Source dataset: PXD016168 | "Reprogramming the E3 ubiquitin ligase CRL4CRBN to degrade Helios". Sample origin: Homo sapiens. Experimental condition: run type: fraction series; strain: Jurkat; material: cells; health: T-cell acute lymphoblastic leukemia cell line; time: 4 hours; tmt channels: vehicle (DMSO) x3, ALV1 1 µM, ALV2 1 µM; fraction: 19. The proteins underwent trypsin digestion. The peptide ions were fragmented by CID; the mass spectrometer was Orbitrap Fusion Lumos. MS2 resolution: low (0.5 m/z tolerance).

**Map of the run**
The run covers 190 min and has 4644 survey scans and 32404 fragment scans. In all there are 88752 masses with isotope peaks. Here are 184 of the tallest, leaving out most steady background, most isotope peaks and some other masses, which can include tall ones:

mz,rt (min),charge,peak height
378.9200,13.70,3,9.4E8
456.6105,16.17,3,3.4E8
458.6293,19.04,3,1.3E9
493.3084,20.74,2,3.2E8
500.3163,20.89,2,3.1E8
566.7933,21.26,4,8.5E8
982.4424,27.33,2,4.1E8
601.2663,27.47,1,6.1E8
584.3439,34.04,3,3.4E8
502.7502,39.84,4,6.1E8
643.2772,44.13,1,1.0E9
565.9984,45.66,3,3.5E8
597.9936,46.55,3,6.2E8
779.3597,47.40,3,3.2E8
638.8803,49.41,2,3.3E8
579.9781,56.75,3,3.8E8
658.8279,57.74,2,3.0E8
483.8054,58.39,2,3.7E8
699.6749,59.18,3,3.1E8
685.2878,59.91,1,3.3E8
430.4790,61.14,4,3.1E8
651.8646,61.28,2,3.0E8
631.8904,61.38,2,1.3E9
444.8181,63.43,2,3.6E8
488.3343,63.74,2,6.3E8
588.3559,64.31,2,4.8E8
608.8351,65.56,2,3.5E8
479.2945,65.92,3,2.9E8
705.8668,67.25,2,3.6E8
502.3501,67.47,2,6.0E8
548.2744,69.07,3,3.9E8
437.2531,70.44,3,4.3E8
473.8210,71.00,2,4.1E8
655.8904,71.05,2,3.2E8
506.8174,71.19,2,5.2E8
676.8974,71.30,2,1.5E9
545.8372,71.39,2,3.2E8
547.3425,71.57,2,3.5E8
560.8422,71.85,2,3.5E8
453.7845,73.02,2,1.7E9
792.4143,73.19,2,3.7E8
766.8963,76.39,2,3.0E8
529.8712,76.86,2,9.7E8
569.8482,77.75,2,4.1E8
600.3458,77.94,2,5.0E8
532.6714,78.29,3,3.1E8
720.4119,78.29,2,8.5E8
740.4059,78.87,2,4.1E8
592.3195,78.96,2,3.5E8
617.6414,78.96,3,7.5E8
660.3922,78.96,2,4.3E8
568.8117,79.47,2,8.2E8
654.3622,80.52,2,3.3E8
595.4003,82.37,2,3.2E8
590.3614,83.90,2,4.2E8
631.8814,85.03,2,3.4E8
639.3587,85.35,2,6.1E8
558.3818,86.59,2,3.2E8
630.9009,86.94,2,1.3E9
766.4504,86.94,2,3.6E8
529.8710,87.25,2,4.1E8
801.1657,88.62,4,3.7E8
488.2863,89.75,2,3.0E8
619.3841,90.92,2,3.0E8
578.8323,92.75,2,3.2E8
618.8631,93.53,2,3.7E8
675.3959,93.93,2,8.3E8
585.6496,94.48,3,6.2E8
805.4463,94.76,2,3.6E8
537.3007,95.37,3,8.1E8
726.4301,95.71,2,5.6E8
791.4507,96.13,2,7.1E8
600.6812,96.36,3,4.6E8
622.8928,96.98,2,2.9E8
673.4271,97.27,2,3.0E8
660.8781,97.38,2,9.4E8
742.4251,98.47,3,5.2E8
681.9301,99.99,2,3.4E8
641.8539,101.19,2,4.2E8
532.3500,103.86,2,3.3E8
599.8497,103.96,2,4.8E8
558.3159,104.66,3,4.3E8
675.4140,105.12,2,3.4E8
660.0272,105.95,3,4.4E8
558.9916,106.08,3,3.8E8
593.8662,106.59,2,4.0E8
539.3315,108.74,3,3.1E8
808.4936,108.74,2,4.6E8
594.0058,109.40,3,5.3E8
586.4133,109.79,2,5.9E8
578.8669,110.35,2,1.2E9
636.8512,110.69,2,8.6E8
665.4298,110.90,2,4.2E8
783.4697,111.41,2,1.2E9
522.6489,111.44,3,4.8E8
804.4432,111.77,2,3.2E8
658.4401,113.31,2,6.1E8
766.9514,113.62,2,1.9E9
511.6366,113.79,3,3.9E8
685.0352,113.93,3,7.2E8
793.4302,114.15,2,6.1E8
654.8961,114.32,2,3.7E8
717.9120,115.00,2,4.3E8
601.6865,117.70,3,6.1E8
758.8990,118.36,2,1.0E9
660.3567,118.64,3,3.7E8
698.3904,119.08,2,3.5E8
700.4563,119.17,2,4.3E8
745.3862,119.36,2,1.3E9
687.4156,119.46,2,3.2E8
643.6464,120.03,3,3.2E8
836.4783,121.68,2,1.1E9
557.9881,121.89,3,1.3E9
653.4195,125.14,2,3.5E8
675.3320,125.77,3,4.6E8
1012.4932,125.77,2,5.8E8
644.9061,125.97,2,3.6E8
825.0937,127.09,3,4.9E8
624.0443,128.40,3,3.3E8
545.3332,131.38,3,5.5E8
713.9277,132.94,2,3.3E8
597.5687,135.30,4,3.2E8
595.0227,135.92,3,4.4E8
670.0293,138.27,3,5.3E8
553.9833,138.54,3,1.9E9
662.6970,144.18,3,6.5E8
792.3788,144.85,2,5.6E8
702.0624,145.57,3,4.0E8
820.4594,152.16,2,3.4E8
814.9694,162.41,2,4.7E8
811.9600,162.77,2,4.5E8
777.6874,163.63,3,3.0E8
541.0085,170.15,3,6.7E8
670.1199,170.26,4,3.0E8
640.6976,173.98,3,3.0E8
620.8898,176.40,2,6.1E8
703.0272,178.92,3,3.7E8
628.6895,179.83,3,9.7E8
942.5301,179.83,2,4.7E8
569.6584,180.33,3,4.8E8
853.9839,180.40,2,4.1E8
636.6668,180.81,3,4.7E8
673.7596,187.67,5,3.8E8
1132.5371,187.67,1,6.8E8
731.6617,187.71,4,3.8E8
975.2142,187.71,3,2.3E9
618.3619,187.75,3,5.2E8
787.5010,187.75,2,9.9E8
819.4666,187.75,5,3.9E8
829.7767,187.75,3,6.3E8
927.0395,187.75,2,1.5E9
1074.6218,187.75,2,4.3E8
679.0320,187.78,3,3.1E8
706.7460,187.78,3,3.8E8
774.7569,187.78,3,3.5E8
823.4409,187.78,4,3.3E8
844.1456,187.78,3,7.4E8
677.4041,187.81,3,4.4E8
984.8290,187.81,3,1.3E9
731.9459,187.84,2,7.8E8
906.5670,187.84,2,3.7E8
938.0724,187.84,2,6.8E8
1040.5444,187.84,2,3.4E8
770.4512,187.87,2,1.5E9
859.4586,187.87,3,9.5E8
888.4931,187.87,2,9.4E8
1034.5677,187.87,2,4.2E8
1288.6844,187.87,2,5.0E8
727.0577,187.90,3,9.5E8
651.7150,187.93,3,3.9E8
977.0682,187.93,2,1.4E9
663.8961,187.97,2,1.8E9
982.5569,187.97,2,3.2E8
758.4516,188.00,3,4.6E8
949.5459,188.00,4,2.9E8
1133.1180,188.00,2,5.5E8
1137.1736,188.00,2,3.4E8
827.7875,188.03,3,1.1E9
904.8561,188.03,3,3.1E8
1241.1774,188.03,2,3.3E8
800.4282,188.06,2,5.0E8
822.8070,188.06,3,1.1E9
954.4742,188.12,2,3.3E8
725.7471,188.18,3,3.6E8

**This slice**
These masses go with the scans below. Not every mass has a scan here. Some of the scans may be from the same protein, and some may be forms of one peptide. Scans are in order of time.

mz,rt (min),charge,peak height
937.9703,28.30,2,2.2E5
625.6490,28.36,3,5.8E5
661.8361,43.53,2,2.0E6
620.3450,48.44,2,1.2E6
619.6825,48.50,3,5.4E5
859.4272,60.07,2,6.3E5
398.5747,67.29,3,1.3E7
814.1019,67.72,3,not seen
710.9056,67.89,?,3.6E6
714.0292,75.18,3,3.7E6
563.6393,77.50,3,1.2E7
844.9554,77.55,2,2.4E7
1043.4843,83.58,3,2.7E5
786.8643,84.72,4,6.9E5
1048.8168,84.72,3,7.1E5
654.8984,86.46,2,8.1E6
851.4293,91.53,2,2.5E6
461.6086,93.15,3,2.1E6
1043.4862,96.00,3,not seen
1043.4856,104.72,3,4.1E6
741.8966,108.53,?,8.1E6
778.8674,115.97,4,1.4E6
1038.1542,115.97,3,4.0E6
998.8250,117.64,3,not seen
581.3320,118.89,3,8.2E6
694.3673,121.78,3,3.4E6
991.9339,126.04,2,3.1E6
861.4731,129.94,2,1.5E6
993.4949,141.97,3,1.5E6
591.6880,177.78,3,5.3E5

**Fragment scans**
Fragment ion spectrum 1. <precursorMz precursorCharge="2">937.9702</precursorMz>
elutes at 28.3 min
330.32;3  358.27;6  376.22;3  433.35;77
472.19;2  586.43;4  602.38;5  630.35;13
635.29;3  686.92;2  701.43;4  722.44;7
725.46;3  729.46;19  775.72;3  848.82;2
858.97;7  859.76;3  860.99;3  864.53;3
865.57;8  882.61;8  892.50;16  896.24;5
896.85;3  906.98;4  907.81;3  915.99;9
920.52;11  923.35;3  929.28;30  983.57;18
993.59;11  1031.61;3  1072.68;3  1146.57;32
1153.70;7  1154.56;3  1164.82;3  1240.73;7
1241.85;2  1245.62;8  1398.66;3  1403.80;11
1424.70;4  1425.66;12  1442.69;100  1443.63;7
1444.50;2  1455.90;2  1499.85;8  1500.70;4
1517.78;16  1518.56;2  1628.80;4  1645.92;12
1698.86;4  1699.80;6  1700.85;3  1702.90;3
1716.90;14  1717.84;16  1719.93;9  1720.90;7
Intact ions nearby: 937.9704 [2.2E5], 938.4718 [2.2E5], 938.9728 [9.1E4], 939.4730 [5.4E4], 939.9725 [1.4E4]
Ions assigned:
- 376.22: y1
- 433.35: y2
- 635.29: y4
- 722.44: y5
- 882.61: y6
- 983.57: y7
- 1146.57: y8
- 1245.62: y9
- 1403.80: y11
- 1517.78: y12
- 472.19: b2
- 630.35: b4
- 729.46: b5
- 892.50: b6
- 993.59: b7
- 1153.70: b8
- 1240.73: b9
- 1442.69: b11
- 1424.70: b11-H2O
- 1425.66: b11-NH3
- 330.32: a1
- 602.38: a4
- 701.43: a5
- 929.28: precursor-H2O++
- 1154.56: b8 iso1
- 1241.85: b9 iso1
- 1443.63: b11 iso1
Call: [TMT6plex]-QNGTVYTC[Carbamidomethyl]SSDGK[TMT6plex] - almost certain, 99%
From: General transcription factor 3C polypeptide 4 (GTF3C4, Q9UKN8)

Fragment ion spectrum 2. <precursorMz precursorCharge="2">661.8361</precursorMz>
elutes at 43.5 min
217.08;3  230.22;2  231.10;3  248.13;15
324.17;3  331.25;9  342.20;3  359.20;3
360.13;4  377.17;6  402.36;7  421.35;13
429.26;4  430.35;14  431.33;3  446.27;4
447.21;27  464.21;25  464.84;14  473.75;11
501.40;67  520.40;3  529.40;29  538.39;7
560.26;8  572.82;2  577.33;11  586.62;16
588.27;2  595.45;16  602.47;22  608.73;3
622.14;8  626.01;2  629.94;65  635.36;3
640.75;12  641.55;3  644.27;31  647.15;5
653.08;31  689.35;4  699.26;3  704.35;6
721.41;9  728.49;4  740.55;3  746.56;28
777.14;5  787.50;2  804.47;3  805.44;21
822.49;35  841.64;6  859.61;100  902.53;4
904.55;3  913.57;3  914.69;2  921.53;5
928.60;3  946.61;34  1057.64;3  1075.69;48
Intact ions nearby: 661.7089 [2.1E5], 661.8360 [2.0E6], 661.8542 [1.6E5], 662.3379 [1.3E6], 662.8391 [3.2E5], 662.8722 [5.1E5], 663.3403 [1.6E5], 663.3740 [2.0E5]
Ions assigned:
- 248.13: y2
- 377.17: y3
- 464.21: y4
- 577.33: y5
- 721.41: y7
- 822.49: y8
- 921.53: y9
- 331.25: b1
- 402.36: b2
- 501.40: b3
- 602.47: b4
- 746.56: b6
- 859.61: b7
- 946.61: b8
- 1075.69: b9
- 230.22: y2-H2O
- 231.10: y2-NH3
- 359.20: y3-H2O
- 360.13: y3-NH3
- 446.27: y4-H2O
- 447.21: y4-NH3
- 560.26: y5-NH3
- 704.35: y7-NH3
- 804.47: y8-H2O
- 805.44: y8-NH3
- 904.55: y9-NH3
- 728.49: b6-H2O
- 841.64: b7-H2O
- 928.60: b8-H2O
- 1057.64: b9-H2O
- 653.08: precursor-H2O++
Call: [TMT6plex]-TAVTGSLSEND - almost certain, 99%
From: Neuroguidin (NGDN, Q8NEJ9)

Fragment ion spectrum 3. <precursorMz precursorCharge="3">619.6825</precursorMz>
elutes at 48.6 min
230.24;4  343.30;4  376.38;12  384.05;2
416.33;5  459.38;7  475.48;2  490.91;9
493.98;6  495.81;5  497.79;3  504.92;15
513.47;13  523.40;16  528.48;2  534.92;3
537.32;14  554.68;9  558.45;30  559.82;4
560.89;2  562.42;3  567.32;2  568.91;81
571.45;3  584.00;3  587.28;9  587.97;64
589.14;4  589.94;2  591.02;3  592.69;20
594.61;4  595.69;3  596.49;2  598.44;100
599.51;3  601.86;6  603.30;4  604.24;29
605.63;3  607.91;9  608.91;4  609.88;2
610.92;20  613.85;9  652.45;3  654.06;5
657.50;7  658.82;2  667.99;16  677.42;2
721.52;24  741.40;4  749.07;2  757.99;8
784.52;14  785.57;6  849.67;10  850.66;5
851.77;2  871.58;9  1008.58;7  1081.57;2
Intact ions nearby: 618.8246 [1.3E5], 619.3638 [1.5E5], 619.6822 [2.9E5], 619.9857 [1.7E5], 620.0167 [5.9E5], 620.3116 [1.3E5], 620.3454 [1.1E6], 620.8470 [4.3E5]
Ions assigned:
- 376.38: y1
- 523.40: y2
- 721.52: y4
- 849.67: y5
- 493.98: y6++
- 601.86: y8++
- 652.45: y9++
- 757.99: y11++
- 343.30: b1
- 784.52: b5
- 871.58: b6
- 1008.58: b7
- 504.92: b7++
- 568.91: b8++
- 667.99: b10++
- 741.40: b11++
- 537.32: y7++ or b3-NH3
- 613.85: precursor-H2O+++
- 785.57: b5 iso1
- 850.66: y5 iso1
Call: [TMT6plex]-LPNTESHQVVM[Oxidation]K[TMT6plex] - almost certain, 99%
From: Zinc finger CCCH domain-containing protein 6 (ZC3H6, P61129)

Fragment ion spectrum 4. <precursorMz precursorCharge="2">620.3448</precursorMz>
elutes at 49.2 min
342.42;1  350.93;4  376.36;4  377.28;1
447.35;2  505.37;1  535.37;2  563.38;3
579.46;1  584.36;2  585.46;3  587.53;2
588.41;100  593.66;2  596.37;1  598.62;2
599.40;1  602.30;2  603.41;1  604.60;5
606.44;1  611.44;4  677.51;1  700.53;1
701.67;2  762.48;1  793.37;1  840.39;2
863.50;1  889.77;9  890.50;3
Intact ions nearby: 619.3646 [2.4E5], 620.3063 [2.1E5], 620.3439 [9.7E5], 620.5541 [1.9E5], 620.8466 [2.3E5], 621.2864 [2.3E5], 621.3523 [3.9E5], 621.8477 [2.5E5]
Ions assigned:
- 376.36: y1
- 563.38: b3
- 611.44: precursor-H2O++
Call: [TMT6plex]-FADM[Oxidation]PGK[TMT6plex] - highly likely, 90%
From: WW domain-binding protein 11 (WBP11, Q9Y2W2)

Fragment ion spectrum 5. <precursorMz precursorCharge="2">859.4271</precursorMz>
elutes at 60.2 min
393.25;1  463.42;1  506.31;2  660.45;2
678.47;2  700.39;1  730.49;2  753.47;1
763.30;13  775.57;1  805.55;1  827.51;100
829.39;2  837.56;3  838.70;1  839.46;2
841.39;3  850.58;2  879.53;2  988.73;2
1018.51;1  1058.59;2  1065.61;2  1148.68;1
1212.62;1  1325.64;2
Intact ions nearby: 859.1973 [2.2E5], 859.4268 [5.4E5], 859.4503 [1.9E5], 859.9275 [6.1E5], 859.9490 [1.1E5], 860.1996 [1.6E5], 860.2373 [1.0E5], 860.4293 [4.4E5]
Ions assigned:
- 879.53: y7
- 393.25: b1
- 506.31: b2
- 839.46: b5
Call: [TMT6plex]-YLM[Oxidation]GETQLC[Carbamidomethyl]TTR - highly likely, 90%
From: rRNA-processing protein UTP23 homolog (UTP23, Q9BRU9)

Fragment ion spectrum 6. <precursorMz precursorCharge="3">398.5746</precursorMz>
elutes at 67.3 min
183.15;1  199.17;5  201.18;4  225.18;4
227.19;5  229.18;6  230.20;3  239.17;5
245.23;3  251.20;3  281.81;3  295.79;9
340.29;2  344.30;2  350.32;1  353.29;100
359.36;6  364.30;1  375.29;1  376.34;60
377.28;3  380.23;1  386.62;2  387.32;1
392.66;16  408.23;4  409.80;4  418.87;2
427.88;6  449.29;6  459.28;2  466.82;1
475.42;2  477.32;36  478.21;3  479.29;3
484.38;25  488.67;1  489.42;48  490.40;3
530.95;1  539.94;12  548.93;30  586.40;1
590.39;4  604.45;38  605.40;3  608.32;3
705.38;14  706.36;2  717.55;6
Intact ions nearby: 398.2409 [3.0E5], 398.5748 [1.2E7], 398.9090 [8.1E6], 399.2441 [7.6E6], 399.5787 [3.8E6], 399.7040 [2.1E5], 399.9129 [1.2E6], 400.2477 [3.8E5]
Ions assigned:
- 376.34: y1
- 604.45: y3
- 705.38: y4
- 353.29: y4++
- 489.42: b3
- 590.39: b4
- 295.79: b4++
- 409.80: b6++
- 392.66: precursor-H2O+++
- 377.28: y1 iso1
- 490.40: b3 iso1
- 605.40: y3 iso1
- 706.36: y4 iso1
Call: [TMT6plex]-TSATLDK[TMT6plex] - less likely, 25%; [TMT6plex]-TASTDLK[TMT6plex] - less likely, 10%

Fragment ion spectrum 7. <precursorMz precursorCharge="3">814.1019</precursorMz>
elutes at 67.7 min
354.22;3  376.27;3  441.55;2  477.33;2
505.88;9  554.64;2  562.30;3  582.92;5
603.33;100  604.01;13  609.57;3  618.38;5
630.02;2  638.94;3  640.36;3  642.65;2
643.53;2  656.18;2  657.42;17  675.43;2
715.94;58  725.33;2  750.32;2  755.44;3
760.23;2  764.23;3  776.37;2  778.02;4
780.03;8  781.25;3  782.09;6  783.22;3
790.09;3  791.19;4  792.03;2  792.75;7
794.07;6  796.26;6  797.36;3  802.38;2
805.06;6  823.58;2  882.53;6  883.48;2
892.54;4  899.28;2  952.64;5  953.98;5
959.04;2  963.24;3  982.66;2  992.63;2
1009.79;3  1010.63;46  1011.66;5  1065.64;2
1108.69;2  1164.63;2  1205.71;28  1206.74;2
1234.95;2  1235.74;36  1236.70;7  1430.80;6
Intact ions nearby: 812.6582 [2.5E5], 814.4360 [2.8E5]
Ions assigned:
- 376.27: y1
- 477.33: y2
- 755.44: y4
- 1108.69: y7
- 1205.71: y8
- 603.33: y8++
- 638.94: y9++
- 1430.80: y11
- 657.42: b4
- 882.53: b6
- 1010.63: b7
- 505.88: b7++
- 1164.63: b9
- 582.92: b9++
- 1235.74: b10
- 618.38: b10++
- 1206.74: y8 iso1
- 1236.70: b10 iso1
Call: [TMT6plex]-IGQQ[Deamidated]PQQPGAPPQQDYTK[TMT6plex] - about even, 50%; [TMT6plex]-IGQ[Deamidated]QPQQPGAPPQQDYTK[TMT6plex] - about even, 45%
From: Far upstream element-binding protein 2 (KHSRP, Q92945)

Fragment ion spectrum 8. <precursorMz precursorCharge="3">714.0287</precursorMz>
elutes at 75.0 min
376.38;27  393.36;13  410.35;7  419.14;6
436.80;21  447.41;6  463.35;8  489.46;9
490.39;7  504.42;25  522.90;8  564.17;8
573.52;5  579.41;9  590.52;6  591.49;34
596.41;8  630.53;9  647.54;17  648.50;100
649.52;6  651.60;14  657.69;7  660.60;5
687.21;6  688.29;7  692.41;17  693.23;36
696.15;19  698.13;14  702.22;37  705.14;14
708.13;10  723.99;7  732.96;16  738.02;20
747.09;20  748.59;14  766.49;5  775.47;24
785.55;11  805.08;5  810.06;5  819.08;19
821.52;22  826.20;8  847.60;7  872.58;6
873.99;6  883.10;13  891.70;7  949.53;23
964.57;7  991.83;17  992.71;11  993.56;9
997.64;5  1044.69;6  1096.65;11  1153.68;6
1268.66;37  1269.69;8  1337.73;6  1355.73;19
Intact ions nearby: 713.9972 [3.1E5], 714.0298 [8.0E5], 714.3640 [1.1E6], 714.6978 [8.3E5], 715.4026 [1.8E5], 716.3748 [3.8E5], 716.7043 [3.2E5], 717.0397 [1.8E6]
Ions assigned:
- 376.38: y1
- 447.41: y2
- 504.42: y3
- 591.49: y4
- 648.50: y5
- 785.55: y6
- 393.36: y6++
- 872.58: y7
- 436.80: y7++
- 1044.69: y9
- 522.90: y9++
- 596.41: y10++
- 660.60: y11++
- 891.70: y15++
- 579.41: b3
- 692.41: b4
- 821.52: b5
- 949.53: b6
- 1096.65: b7
- 1153.68: b8
- 1268.66: b9
- 1355.73: b10
- 747.09: b11++
- 775.47: b12++
- 819.08: b13++
- 847.60: b14++
- 883.10: b15++
- 573.52: y4-H2O
- 630.53: y5-H2O
- 651.60: y11-H2O++
- 1337.73: b10-H2O
- 738.02: b11-H2O++
- 766.49: b12-H2O++
- 810.06: b13-H2O++
- 873.99: b15-H2O++
- 708.13: precursor-H2O+++
- 649.52: y5 iso1
- 1269.69: b9 iso1
Call: [TMT6plex]-EGYLEQFGDSHGSGAK[TMT6plex] - almost certain, 99%
From: Zinc finger CCCH domain-containing protein 6 (ZC3H6, P61129)

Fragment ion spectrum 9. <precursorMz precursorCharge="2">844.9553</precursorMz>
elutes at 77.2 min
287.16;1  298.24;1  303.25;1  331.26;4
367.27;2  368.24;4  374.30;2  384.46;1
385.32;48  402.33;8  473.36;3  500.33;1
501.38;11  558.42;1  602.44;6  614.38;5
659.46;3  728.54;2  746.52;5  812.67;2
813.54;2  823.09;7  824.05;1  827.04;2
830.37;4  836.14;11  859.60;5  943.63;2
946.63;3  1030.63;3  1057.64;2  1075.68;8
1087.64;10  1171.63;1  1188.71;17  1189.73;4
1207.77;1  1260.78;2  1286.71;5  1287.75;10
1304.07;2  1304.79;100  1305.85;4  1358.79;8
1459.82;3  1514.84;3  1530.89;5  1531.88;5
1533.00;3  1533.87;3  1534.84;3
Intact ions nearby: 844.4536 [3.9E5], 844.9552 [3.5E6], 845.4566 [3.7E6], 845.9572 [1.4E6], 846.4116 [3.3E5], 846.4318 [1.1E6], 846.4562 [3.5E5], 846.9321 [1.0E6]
Against scan 2, this peptide measures about 366.24 Da heavier. The peaks in common include that scan's b1, b2, b3, b4, b6, b7, b8 and b9. Shifted by that mass: that scan's y2 to 614.38 (y5 here), y4 to 830.37 (y7 here), y7 to 1087.64 (y10 here), y8 to 1188.71 (y11 here), y9 to 1287.75 (y12 here).
Ions assigned:
- 385.32: y3
- 500.33: y4
- 614.38: y5
- 830.37: y7
- 1030.63: y9
- 1087.64: y10
- 1188.71: y11
- 1287.75: y12
- 1358.79: y13
- 331.26: b1
- 402.33: b2
- 501.38: b3
- 602.44: b4
- 659.46: b5
- 746.52: b6
- 859.60: b7
- 946.63: b8
- 1075.68: b9
- 1189.73: b10
- 1304.79: b11
- 1514.84: b13
- 368.24: y3-NH3
- 728.54: b6-H2O
- 1057.64: b9-H2O
- 1286.71: b11-H2O
- 374.30: a2
- 473.36: a3
- 836.14: precursor-H2O++
- 1305.85: b11 iso1
Call: [TMT6plex]-TAVTGSLSENDPLR - almost certain, 99%
From: Neuroguidin (NGDN, Q8NEJ9)

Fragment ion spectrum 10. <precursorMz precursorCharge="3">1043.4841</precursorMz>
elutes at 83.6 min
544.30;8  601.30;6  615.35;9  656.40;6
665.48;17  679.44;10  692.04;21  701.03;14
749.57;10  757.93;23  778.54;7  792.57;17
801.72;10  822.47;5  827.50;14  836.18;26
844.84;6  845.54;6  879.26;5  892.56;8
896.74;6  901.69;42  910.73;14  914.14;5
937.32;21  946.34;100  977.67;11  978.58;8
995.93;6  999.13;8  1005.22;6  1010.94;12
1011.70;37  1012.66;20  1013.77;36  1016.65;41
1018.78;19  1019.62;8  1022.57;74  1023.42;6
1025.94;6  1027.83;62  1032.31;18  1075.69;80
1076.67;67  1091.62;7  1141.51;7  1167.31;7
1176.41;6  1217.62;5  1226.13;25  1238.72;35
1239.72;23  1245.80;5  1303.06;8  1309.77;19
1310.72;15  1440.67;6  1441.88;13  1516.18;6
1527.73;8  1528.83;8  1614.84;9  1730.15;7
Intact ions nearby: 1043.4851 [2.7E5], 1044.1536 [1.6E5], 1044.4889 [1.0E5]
Ions assigned:
- 679.44: y6
- 778.54: y7
- 1075.69: y10
- 1238.72: y11
- 1309.77: y12
- 1440.67: y13
- 1527.73: y14
- 1614.84: y15
- 977.67: b7
- 1091.62: b8
- 665.48: b10++
- 701.03: b11++
- 757.93: b12++
- 801.72: b13++
- 844.84: b14++
- 910.73: b15++
- 946.34: b16++
- 1027.83: b17++
- 792.57: b13-H2O++
- 836.18: b14-H2O++
- 901.69: b15-H2O++
- 1239.72: y11 iso1
- 1310.72: y12 iso1
- 1528.83: y14 iso1
Call: [TMT6plex]-TMNNSAENHTANSSMAYPSLVAM[Oxidation]ASQR - almost certain, 99%
From: Immunoglobulin-binding protein 1 (IGBP1, P78318)

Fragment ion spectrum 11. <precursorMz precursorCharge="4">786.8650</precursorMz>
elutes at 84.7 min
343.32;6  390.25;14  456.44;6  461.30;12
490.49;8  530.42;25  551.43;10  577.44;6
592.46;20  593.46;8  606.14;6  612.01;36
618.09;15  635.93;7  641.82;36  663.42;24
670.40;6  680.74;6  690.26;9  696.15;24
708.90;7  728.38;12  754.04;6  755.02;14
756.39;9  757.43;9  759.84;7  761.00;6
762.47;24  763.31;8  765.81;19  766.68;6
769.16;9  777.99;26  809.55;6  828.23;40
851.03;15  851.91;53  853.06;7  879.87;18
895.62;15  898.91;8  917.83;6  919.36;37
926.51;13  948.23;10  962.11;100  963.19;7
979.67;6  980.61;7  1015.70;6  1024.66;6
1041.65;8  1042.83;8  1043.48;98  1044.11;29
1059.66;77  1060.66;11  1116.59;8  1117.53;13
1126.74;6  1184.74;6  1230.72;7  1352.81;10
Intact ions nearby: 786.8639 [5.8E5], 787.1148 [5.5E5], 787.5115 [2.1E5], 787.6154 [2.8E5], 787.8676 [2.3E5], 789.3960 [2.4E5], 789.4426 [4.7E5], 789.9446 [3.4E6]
Relative to scan 10, this peptide measures about 16.00 Da heavier. Shifted by that mass, divided by the ion's charge: scan 10's b11++ to 708.90, b12++ to 765.81, b13++ to 809.55.
Ions assigned:
- 390.25: y3
- 461.30: y4
- 663.42: y6
- 762.47: y7
- 1059.66: y10
- 530.42: y10++
- 612.01: y11++
- 851.91: y24+++
- 708.90: b11++
- 765.81: b12++
- 809.55: b13++
- 926.51: b15++
- 962.11: b16++
- 1043.48: b17++
- 1041.65: y10-H2O
- 1126.74: b19-H2O++
- 592.46: y5 or b3
- 763.31: y7 iso1
- 1060.66: y10 iso1
Call: [TMT6plex]-TM[Oxidation]NNSAENHTANSSM[Oxidation]AYPSLVAMASQR - almost certain, 99%
From: Immunoglobulin-binding protein 1 (IGBP1, P78318)

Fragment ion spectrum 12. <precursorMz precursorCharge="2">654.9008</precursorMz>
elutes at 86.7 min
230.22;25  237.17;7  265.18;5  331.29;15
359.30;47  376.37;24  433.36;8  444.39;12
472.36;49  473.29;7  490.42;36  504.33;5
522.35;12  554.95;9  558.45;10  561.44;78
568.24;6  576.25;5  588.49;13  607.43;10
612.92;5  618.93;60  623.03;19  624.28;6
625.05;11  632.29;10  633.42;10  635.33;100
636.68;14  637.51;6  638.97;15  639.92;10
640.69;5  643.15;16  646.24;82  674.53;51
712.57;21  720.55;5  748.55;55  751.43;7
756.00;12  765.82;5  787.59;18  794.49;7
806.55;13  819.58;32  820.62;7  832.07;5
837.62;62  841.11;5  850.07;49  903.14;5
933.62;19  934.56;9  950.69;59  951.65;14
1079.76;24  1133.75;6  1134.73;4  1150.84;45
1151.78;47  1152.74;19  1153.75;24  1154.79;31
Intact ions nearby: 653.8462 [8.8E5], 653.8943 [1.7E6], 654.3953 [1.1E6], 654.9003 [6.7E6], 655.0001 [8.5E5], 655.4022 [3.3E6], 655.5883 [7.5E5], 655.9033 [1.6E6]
Ions assigned:
- 376.37: y1
- 490.42: y2
- 561.44: y3
- 674.53: y4
- 837.62: y5
- 950.69: y6
- 359.30: b1
- 472.36: b2
- 635.33: b3
- 748.55: b4
- 819.58: b5
- 933.62: b6
- 331.29: a1
- 444.39: a2
- 607.43: a3
- 720.55: a4
- 646.24: precursor-H2O++
- 934.56: b6 iso1
- 951.65: y6 iso1
Call: [TMT6plex]-ELYLANK[TMT6plex] - almost certain, 99%
From: Protein timeless homolog (TIMELESS, Q9UNS1)

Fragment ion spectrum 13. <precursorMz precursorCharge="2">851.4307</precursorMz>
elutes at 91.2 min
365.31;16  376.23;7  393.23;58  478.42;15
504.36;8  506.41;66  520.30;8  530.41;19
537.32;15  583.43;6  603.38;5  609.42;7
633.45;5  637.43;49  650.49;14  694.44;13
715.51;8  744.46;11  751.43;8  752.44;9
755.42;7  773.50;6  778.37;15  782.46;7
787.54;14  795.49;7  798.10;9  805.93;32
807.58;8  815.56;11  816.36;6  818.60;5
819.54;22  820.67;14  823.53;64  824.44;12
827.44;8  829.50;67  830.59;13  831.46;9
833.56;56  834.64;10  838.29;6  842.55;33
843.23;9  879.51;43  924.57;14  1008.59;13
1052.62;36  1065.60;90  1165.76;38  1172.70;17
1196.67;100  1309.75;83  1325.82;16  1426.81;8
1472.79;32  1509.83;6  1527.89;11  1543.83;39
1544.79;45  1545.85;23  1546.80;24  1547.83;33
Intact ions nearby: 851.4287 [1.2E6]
Compared with scan 5, this peptide measures about 15.99 Da lighter. Recurring here: scan 5's b1, b2 and y7. Moved by the same mass: scan 5's b5 to 823.53.
Ions assigned:
- 537.32: y4
- 650.49: y5
- 778.37: y6
- 879.51: y7
- 1008.59: y8
- 1065.60: y9
- 1196.67: y10
- 1309.75: y11
- 393.23: b1
- 506.41: b2
- 637.43: b3
- 694.44: b4
- 823.53: b5
- 924.57: b6
- 1052.62: b7
- 1165.76: b8
- 1325.82: b9
- 1426.81: b10
- 1527.89: b11
- 520.30: y4-NH3
- 633.45: y5-NH3
- 1509.83: b11-H2O
- 365.31: a1
- 478.42: a2
- 609.42: a3
- 795.49: a5
- 842.55: precursor-H2O++
- 824.44: b5 iso1
Call: [TMT6plex]-YLMGETQLC[Carbamidomethyl]TTR - almost certain, 99%
From: rRNA-processing protein UTP23 homolog (UTP23, Q9BRU9)

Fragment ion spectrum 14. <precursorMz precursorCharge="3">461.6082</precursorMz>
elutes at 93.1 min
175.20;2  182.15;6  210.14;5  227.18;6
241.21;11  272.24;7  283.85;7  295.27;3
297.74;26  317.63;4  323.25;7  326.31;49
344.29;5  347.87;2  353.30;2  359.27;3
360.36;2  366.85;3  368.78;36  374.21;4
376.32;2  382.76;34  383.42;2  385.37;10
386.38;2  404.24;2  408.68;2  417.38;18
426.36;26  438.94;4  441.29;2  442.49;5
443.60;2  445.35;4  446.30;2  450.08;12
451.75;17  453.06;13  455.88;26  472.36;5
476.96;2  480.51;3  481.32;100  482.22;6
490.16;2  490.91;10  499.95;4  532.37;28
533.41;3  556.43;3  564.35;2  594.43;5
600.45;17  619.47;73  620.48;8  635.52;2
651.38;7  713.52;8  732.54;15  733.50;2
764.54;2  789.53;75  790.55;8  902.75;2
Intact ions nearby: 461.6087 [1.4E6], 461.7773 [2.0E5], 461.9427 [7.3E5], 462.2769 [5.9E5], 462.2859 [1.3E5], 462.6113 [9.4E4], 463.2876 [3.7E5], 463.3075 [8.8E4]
Ions assigned:
- 175.20: y1
- 272.24: y2
- 385.37: y3
- 532.37: y4
- 619.47: y5
- 732.54: y6
- 366.85: y6++
- 789.53: y7
- 451.75: y8++
- 344.29: b1
- 481.32: b2
- 241.21: b2++
- 594.43: b3
- 297.74: b3++
- 651.38: b4
- 326.31: b4++
- 764.54: b5
- 382.76: b5++
- 426.36: b6++
- 499.95: b7++
- 556.43: b8++
- 417.38: b6-H2O++
- 490.91: b7-H2O++
- 455.88: precursor-H2O+++
- 386.38: y3 iso1
- 482.22: b2 iso1
- 533.41: y4 iso1
- 620.48: y5 iso1
- 733.50: y6 iso1
- 790.55: y7 iso1
Call: [TMT6plex]-NHIGISFIPR - almost certain, 99%
From: Filamin-B (FLNB, O75369)

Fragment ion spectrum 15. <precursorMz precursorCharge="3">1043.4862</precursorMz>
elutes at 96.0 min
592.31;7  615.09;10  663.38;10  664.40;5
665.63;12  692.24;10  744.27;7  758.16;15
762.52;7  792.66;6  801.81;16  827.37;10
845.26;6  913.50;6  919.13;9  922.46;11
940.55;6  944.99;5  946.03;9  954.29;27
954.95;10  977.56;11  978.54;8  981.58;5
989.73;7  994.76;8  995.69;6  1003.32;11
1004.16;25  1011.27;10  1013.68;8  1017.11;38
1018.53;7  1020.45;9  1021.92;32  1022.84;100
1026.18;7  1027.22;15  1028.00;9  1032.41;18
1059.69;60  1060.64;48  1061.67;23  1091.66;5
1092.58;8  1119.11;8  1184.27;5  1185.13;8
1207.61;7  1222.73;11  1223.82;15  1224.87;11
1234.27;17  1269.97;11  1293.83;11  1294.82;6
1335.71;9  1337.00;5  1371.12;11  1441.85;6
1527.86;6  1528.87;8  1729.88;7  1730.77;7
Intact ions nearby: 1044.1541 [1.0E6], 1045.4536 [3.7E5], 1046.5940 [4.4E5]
The same precursor as scan 10, but 12 min later. A modification may sit on another residue here, which would move the fragments between the two sites. The peaks in common include that scan's b7, b8, b10++, b12++, b13++, b14++ and y14.
Ions assigned:
- 592.31: y5
- 663.38: y6
- 762.52: y7
- 1059.69: y10
- 1222.73: y11
- 1293.83: y12
- 1527.86: y14
- 977.56: b7
- 1091.66: b8
- 615.09: b9++
- 665.63: b10++
- 758.16: b12++
- 801.81: b13++
- 845.26: b14++
- 954.29: b16++
- 1184.27: b20++
- 792.66: b13-H2O++
- 944.99: b16-H2O++
- 664.40: y6 iso1
- 978.54: b7 iso1
- 1060.64: y10 iso1
- 1294.82: y12 iso1
Call: [TMT6plex]-TMNNSAENHTANSSM[Oxidation]AYPSLVAMASQR - almost certain, 99%
From: Immunoglobulin-binding protein 1 (IGBP1, P78318)

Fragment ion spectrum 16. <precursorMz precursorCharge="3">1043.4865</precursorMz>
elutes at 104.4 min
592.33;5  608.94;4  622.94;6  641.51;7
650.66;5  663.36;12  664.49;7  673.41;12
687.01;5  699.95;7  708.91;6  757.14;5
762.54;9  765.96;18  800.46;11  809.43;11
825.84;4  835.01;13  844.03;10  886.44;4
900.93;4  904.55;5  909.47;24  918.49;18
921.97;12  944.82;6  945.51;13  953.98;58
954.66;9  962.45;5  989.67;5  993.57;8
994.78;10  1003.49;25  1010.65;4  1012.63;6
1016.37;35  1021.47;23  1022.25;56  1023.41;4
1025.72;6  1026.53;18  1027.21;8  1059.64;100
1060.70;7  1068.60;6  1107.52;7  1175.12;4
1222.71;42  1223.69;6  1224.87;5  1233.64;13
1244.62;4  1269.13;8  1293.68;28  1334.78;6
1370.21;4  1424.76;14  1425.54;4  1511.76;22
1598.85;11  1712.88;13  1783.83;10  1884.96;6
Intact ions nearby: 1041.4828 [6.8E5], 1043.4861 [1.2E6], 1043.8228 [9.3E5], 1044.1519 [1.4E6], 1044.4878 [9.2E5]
The same precursor as scan 15, but 8 min later. A modification may sit on another residue here, which would move the fragments between the two sites. Shared peaks include that scan's b16++, y6, y7, y10, y11 and y12.
Ions assigned:
- 663.36: y6
- 762.54: y7
- 962.45: y9
- 1059.64: y10
- 1222.71: y11
- 1293.68: y12
- 1424.76: y13
- 1511.76: y14
- 1598.85: y15
- 1712.88: y16
- 1783.83: y17
- 1884.96: y18
- 1068.60: y20++
- 993.57: b7
- 1107.52: b8
- 1244.62: b9
- 622.94: b9++
- 673.41: b10++
- 708.91: b11++
- 765.96: b12++
- 809.43: b13++
- 918.49: b15++
- 953.98: b16++
- 1233.64: b21++
- 1334.78: b23++
- 1370.21: b24++
- 844.03: b14-H2O++
- 909.47: b15-H2O++
- 1026.53: b17-H2O++
- 1175.12: b20-H2O++
- 664.49: y6 iso1
- 1060.70: y10 iso1
- 1223.69: y11 iso1
Call: [TMT6plex]-TM[Oxidation]NNSAENHTANSSMAYPSLVAMASQR - almost certain, 99%
From: Immunoglobulin-binding protein 1 (IGBP1, P78318)

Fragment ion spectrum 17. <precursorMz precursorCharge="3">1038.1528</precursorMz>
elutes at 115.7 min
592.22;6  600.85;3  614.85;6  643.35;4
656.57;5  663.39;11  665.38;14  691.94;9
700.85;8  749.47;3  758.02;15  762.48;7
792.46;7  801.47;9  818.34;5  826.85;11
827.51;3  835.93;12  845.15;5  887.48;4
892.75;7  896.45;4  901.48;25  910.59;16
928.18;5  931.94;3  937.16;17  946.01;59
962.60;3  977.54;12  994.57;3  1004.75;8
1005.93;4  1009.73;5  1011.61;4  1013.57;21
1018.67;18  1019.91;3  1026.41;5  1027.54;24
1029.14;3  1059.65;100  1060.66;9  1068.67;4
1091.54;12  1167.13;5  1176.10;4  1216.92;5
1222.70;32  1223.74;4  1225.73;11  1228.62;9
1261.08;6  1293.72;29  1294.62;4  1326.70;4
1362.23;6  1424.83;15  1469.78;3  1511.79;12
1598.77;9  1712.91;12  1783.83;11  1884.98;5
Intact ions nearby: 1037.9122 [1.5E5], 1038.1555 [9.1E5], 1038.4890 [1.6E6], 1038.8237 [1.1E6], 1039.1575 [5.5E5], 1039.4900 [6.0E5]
Against scan 10, this peptide measures about 15.99 Da lighter. Recurring here: that scan's b10++, b11++, b12++, b13++, b14++, b15++, b16++ and b17++. Moved by the same mass: that scan's y6 to 663.39, y7 to 762.48, y10 to 1059.65, y11 to 1222.70, y12 to 1293.72.
Ions assigned:
- 592.22: y5
- 663.39: y6
- 762.48: y7
- 962.60: y9
- 1059.65: y10
- 1222.70: y11
- 1293.72: y12
- 1424.83: y13
- 1511.79: y14
- 1598.77: y15
- 1712.91: y16
- 1783.83: y17
- 892.75: y17++
- 1884.98: y18
- 1011.61: y19++
- 1068.67: y20++
- 977.54: b7
- 1091.54: b8
- 1228.62: b9
- 614.85: b9++
- 665.38: b10++
- 700.85: b11++
- 758.02: b12++
- 801.47: b13++
- 845.15: b14++
- 910.59: b15++
- 946.01: b16++
- 1027.54: b17++
- 1176.10: b20++
- 1225.73: b21++
- 1261.08: b22++
- 1362.23: b24++
- 1469.78: b26++
- 792.46: b13-H2O++
- 835.93: b14-H2O++
- 901.48: b15-H2O++
- 937.16: b16-H2O++
- 1018.67: b17-H2O++
- 1167.13: b20-H2O++
- 1060.66: y10 iso1
- 1223.74: y11 iso1
- 1294.62: y12 iso1
Call: [TMT6plex]-TMNNSAENHTANSSMAYPSLVAMASQR - almost certain, 99%
From: Immunoglobulin-binding protein 1 (IGBP1, P78318)

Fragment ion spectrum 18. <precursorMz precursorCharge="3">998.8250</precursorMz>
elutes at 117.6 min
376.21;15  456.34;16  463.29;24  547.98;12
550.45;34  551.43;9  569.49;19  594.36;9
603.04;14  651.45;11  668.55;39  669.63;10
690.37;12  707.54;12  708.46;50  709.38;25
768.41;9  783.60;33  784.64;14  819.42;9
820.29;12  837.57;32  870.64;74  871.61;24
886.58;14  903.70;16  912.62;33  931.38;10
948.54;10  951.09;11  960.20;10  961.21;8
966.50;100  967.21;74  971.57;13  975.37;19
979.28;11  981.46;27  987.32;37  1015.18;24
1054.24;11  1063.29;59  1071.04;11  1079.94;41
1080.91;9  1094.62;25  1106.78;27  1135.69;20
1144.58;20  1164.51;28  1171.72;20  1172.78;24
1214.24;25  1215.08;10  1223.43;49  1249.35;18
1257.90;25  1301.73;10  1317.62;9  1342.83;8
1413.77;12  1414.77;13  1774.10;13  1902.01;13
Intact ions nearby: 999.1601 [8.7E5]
Ions assigned:
- 376.21: y1
- 463.29: y2
- 550.45: y3
- 651.45: y4
- 708.46: y5
- 837.57: y6
- 966.50: y7
- 1094.62: y8
- 547.98: y8++
- 912.62: y15++
- 1063.29: y18++
- 1106.78: y19++
- 456.34: b2
- 569.49: b3
- 668.55: b4
- 783.60: b5
- 870.64: b6
- 1171.72: b9
- 1342.83: b11
- 1413.77: b12
- 707.54: b12++
- 951.09: b16++
- 1015.18: b17++
- 1079.94: b18++
- 1172.78: b20++
- 1223.43: b21++
- 690.37: y5-H2O
- 819.42: y6-H2O
- 948.54: y7-H2O
- 903.70: y15-H2O++
- 1054.24: y18-H2O++
- 1317.62: y23-H2O++
- 669.63: b4 iso1
- 709.38: y5 iso1
- 784.64: b5 iso1
- 871.61: b6 iso1
Call: [TMT6plex]-ILLVDSPGM[Oxidation]GNADDEQQEEGTSSK[TMT6plex] - almost certain, 99%
From: General transcription factor 3C polypeptide 4 (GTF3C4, Q9UKN8)

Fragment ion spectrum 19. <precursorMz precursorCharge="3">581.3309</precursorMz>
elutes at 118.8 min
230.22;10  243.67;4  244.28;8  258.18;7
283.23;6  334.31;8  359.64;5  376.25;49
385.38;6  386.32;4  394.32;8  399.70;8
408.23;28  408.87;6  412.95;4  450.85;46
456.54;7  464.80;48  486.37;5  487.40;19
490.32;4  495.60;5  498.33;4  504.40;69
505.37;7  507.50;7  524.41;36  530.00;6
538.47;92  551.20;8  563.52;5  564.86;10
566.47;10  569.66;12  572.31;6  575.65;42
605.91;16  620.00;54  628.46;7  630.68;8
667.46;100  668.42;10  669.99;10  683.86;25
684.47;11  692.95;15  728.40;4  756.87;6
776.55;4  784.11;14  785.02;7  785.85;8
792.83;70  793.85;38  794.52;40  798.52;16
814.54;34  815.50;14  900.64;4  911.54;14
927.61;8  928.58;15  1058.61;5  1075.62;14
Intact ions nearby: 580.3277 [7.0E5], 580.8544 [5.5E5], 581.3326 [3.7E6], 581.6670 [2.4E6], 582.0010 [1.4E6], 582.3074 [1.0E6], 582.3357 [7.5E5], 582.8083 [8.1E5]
Ions assigned:
- 376.25: y1
- 504.40: y2
- 667.46: y3
- 334.31: y3++
- 814.54: y4
- 927.61: y5
- 258.18: b2++
- 928.58: b5
- 1075.62: b6
- 538.47: b6++
- 620.00: b7++
- 683.86: b8++
- 486.37: y2-H2O
- 669.99: y8-H2O++
- 498.33: b2-NH3
- 911.54: b5-NH3
- 1058.61: b6-NH3
- 408.23: b4++ or y4++
- 487.40: a2 or y2-NH3
- 575.65: precursor-H2O+++
- 505.37: y2 iso1
- 668.42: y3 iso1
Call: [TMT6plex]-REWNLFYQK[TMT6plex] - almost certain, 99%
From: ATP-dependent DNA helicase Q5 (RECQL5, O94762)

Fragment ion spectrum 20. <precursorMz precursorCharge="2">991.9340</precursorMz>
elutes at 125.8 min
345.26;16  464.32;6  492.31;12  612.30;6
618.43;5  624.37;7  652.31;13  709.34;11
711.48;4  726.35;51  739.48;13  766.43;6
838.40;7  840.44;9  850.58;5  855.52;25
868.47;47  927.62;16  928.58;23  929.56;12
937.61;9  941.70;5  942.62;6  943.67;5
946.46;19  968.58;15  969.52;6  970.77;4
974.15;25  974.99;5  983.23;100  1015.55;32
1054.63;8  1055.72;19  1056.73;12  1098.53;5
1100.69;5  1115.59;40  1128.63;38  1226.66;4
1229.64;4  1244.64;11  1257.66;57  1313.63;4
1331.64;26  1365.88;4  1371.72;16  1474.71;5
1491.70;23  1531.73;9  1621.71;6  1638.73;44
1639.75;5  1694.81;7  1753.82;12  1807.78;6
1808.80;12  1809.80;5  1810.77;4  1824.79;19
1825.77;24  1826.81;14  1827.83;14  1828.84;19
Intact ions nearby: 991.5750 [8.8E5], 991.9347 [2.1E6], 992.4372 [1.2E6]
Ions assigned:
- 612.30: y4
- 726.35: y5
- 855.52: y6
- 968.58: y7
- 1115.59: y8
- 1244.64: y9
- 1331.64: y10
- 1491.70: y11
- 1638.73: y12
- 345.26: b1
- 492.31: b2
- 652.31: b3
- 739.48: b4
- 868.47: b5
- 1015.55: b6
- 1128.63: b7
- 1257.66: b8
- 1371.72: b9
- 1531.73: b10
- 1694.81: b11
- 1808.80: b12
- 709.34: y5-NH3
- 838.40: y6-NH3
- 1098.53: y8-NH3
- 1226.66: y9-H2O
- 1313.63: y10-H2O
- 1474.71: y11-NH3
- 1621.71: y12-NH3
- 850.58: b5-H2O
- 464.32: a2
- 624.37: a3
- 711.48: a4
- 840.44: a5
- 1100.69: a7
- 1229.64: a8
- 983.23: precursor-H2O++
- 969.52: y7 iso1
- 1639.75: y12 iso1
- 1809.80: b12 iso1
Call: [TMT6plex]-DFC[Carbamidomethyl]SEFLENC[Carbamidomethyl]YNR - almost certain, 99%
From: Protein timeless homolog (TIMELESS, Q9UNS1)

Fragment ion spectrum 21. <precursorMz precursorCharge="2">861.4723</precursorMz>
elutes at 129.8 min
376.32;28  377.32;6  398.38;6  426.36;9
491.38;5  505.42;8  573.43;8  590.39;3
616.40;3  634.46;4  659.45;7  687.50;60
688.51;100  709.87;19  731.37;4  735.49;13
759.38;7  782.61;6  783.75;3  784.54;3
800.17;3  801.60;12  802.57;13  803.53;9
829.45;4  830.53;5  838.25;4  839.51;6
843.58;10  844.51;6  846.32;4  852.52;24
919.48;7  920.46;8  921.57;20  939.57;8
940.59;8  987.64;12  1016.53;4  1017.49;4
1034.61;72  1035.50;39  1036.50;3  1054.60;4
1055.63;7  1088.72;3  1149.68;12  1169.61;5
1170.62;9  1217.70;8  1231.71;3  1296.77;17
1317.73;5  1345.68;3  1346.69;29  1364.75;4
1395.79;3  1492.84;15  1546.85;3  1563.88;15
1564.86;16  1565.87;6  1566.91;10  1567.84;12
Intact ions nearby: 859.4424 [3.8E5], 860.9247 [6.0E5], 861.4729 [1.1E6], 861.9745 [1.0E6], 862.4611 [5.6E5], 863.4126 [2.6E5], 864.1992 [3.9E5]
Ions assigned:
- 376.32: y1
- 505.42: y2
- 634.46: y3
- 735.49: y4
- 921.57: y6
- 1034.61: y7
- 1149.68: y8
- 1296.77: y9
- 1395.79: y10
- 426.36: b2
- 573.43: b3
- 688.51: b4
- 801.60: b5
- 987.64: b7
- 1088.72: b8
- 1217.70: b9
- 1346.69: b10
- 616.40: y3-H2O
- 784.54: b5-NH3
- 398.38: a2
- 830.53: a6
- 852.52: precursor-H2O++
- 377.32: y1 iso1
- 1035.50: y7 iso1
Call: [TMT6plex]-PVFDLGETEEK[TMT6plex] - almost certain, 99%
From: MAP kinase-activating death domain protein (MADD, Q8WXG6)

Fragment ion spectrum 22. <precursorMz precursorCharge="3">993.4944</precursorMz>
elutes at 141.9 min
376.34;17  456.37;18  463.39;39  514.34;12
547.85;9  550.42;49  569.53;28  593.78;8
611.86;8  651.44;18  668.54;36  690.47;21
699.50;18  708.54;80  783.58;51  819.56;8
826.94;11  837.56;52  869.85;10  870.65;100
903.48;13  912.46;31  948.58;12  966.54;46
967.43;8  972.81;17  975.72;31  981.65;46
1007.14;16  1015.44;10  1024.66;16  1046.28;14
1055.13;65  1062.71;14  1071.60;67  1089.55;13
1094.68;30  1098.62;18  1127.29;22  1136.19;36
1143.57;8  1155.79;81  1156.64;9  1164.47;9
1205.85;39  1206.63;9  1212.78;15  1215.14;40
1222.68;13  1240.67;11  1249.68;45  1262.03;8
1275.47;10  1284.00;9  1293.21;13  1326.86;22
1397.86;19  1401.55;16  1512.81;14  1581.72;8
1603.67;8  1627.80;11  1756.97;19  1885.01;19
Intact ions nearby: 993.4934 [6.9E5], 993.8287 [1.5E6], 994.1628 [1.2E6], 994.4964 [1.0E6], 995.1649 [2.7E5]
Compared with scan 18, the neutral mass is about 15.99 Da lighter. Shared peaks include scan 18's y3, y4, y5, y6, y7, y8, y8++ and y15++. Shifted by that mass, divided by the ion's charge: scan 18's b9 to 1155.79, b11 to 1326.86, b12 to 1397.86, b12++ to 699.50, b18++ to 1071.60.
Ions assigned:
- 376.34: y1
- 463.39: y2
- 550.42: y3
- 651.44: y4
- 708.54: y5
- 837.56: y6
- 966.54: y7
- 1094.68: y8
- 547.85: y8++
- 1222.68: y9
- 611.86: y9++
- 1581.72: y12
- 826.94: y13++
- 912.46: y15++
- 1055.13: y18++
- 1098.62: y19++
- 1205.85: y21++
- 1262.03: y22++
- 456.37: b2
- 569.53: b3
- 668.54: b4
- 783.58: b5
- 870.65: b6
- 1024.66: b8
- 1155.79: b9
- 1212.78: b10
- 1326.86: b11
- 1397.86: b12
- 699.50: b12++
- 1512.81: b13
- 1627.80: b14
- 1756.97: b15
- 1885.01: b16
- 1071.60: b18++
- 1136.19: b19++
- 1164.47: b20++
- 1215.14: b21++
- 819.56: y6-H2O
- 948.58: y7-H2O
- 903.48: y15-H2O++
- 1046.28: y18-H2O++
- 1089.55: y19-H2O++
- 1062.71: b18-H2O++
- 1127.29: b19-H2O++
- 1249.68: b22-H2O++
- 1293.21: b23-H2O++
- 690.47: y5-H2O or b12-H2O++
- 967.43: y7 iso1
- 1156.64: b9 iso1
Call: [TMT6plex]-ILLVDSPGMGNADDEQQEEGTSSK[TMT6plex] - almost certain, 99%
From: General transcription factor 3C polypeptide 4 (GTF3C4, Q9UKN8)

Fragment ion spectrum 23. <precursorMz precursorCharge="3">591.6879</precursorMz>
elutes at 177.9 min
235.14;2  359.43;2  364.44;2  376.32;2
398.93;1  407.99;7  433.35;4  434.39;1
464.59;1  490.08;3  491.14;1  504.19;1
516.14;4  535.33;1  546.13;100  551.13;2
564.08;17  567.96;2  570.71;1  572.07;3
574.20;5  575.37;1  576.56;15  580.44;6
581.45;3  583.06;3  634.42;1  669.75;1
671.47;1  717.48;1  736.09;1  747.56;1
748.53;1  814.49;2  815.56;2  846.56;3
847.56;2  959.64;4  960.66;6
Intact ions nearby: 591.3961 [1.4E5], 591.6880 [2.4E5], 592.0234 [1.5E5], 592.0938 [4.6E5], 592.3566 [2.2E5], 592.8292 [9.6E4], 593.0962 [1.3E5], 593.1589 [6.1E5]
Ions assigned:
- 376.32: y1
- 433.35: y2
- 580.44: y3
- 814.49: y5
- 407.99: y5++
- 634.42: b3
- 846.56: b5
- 959.64: b6
- 434.39: y2 iso1
- 581.45: y3 iso1
Call: [TMT6plex]-FQELVLPHFGK[TMT6plex] - highly likely, 90%
From: Nuclear receptor subfamily 4immunitygroup A member 1 (NR4A1, P22736)

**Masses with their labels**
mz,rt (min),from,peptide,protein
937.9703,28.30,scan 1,[TMT6plex]-QNGTVYTC[Carbamidomethyl]SSDGK[TMT6plex],GTF3C4
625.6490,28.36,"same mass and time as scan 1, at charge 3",[TMT6plex]-QNGTVYTC[Carbamidomethyl]SSDGK[TMT6plex],GTF3C4
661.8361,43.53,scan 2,[TMT6plex]-TAVTGSLSEND,NGDN
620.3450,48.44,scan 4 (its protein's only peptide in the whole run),[TMT6plex]-FADM[Oxidation]PGK[TMT6plex],WBP11 (rests on one peptide)
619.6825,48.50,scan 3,[TMT6plex]-LPNTESHQVVM[Oxidation]K[TMT6plex],ZC3H6
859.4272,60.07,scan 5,[TMT6plex]-YLM[Oxidation]GETQLC[Carbamidomethyl]TTR,UTP23
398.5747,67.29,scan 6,[TMT6plex]-TSATLDK[TMT6plex] (only a guess),-
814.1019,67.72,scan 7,[TMT6plex]-IGQQ[Deamidated]PQQPGAPPQQDYTK[TMT6plex] (site uncertain),KHSRP
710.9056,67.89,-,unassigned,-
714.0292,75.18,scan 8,[TMT6plex]-EGYLEQFGDSHGSGAK[TMT6plex],ZC3H6
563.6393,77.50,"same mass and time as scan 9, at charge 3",[TMT6plex]-TAVTGSLSENDPLR,NGDN
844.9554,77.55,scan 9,[TMT6plex]-TAVTGSLSENDPLR,NGDN
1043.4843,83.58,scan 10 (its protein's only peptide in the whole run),[TMT6plex]-TMNNSAENHTANSSMAYPSLVAM[Oxidation]ASQR,IGBP1 (rests on one peptide)
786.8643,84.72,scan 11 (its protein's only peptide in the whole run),[TMT6plex]-TM[Oxidation]NNSAENHTANSSM[Oxidation]AYPSLVAMASQR,IGBP1 (rests on one peptide)
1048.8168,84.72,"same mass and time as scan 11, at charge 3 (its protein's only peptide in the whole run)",[TMT6plex]-TM[Oxidation]NNSAENHTANSSM[Oxidation]AYPSLVAMASQR,IGBP1 (rests on one peptide)
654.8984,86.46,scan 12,[TMT6plex]-ELYLANK[TMT6plex],TIMELESS
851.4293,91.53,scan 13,[TMT6plex]-YLMGETQLC[Carbamidomethyl]TTR,UTP23
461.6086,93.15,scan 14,[TMT6plex]-NHIGISFIPR,FLNB
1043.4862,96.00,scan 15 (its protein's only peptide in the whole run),[TMT6plex]-TMNNSAENHTANSSM[Oxidation]AYPSLVAMASQR,IGBP1 (rests on one peptide)
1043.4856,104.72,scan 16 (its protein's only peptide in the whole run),[TMT6plex]-TM[Oxidation]NNSAENHTANSSMAYPSLVAMASQR,IGBP1 (rests on one peptide)
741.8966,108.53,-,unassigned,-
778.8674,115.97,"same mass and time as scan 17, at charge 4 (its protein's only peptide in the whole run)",[TMT6plex]-TMNNSAENHTANSSMAYPSLVAMASQR,IGBP1 (rests on one peptide)
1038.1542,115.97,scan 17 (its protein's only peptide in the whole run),[TMT6plex]-TMNNSAENHTANSSMAYPSLVAMASQR,IGBP1 (rests on one peptide)
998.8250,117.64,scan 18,[TMT6plex]-ILLVDSPGM[Oxidation]GNADDEQQEEGTSSK[TMT6plex],GTF3C4
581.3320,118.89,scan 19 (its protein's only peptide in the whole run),[TMT6plex]-REWNLFYQK[TMT6plex],RECQL5 (rests on one peptide)
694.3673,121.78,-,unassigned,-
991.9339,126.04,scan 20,[TMT6plex]-DFC[Carbamidomethyl]SEFLENC[Carbamidomethyl]YNR,TIMELESS
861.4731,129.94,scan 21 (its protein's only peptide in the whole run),[TMT6plex]-PVFDLGETEEK[TMT6plex],MADD (rests on one peptide)
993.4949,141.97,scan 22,[TMT6plex]-ILLVDSPGMGNADDEQQEEGTSSK[TMT6plex],GTF3C4
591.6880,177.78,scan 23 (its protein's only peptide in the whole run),[TMT6plex]-FQELVLPHFGK[TMT6plex],NR4A1 (rests on one peptide)

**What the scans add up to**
- Scans 1, 18 and 22: 2 peptides of General transcription factor 3C polypeptide 4 (GTF3C4, Q9UKN8). These scans cover residues 434-446 and 606-629 of its 822 residues.
- Scans 2 and 9: 2 peptides of Neuroguidin (NGDN, Q8NEJ9). These scans cover residues 116-129 of its 315 residues.
- Scans 3 and 8: 2 peptides of Zinc finger CCCH domain-containing protein 6 (ZC3H6, P61129). These scans cover residues 944-959 and 976-987 of its 1189 residues.
- Scans 12 and 20: 2 peptides of Protein timeless homolog (TIMELESS, Q9UNS1). These scans cover residues 344-356 and 832-838 of its 1208 residues.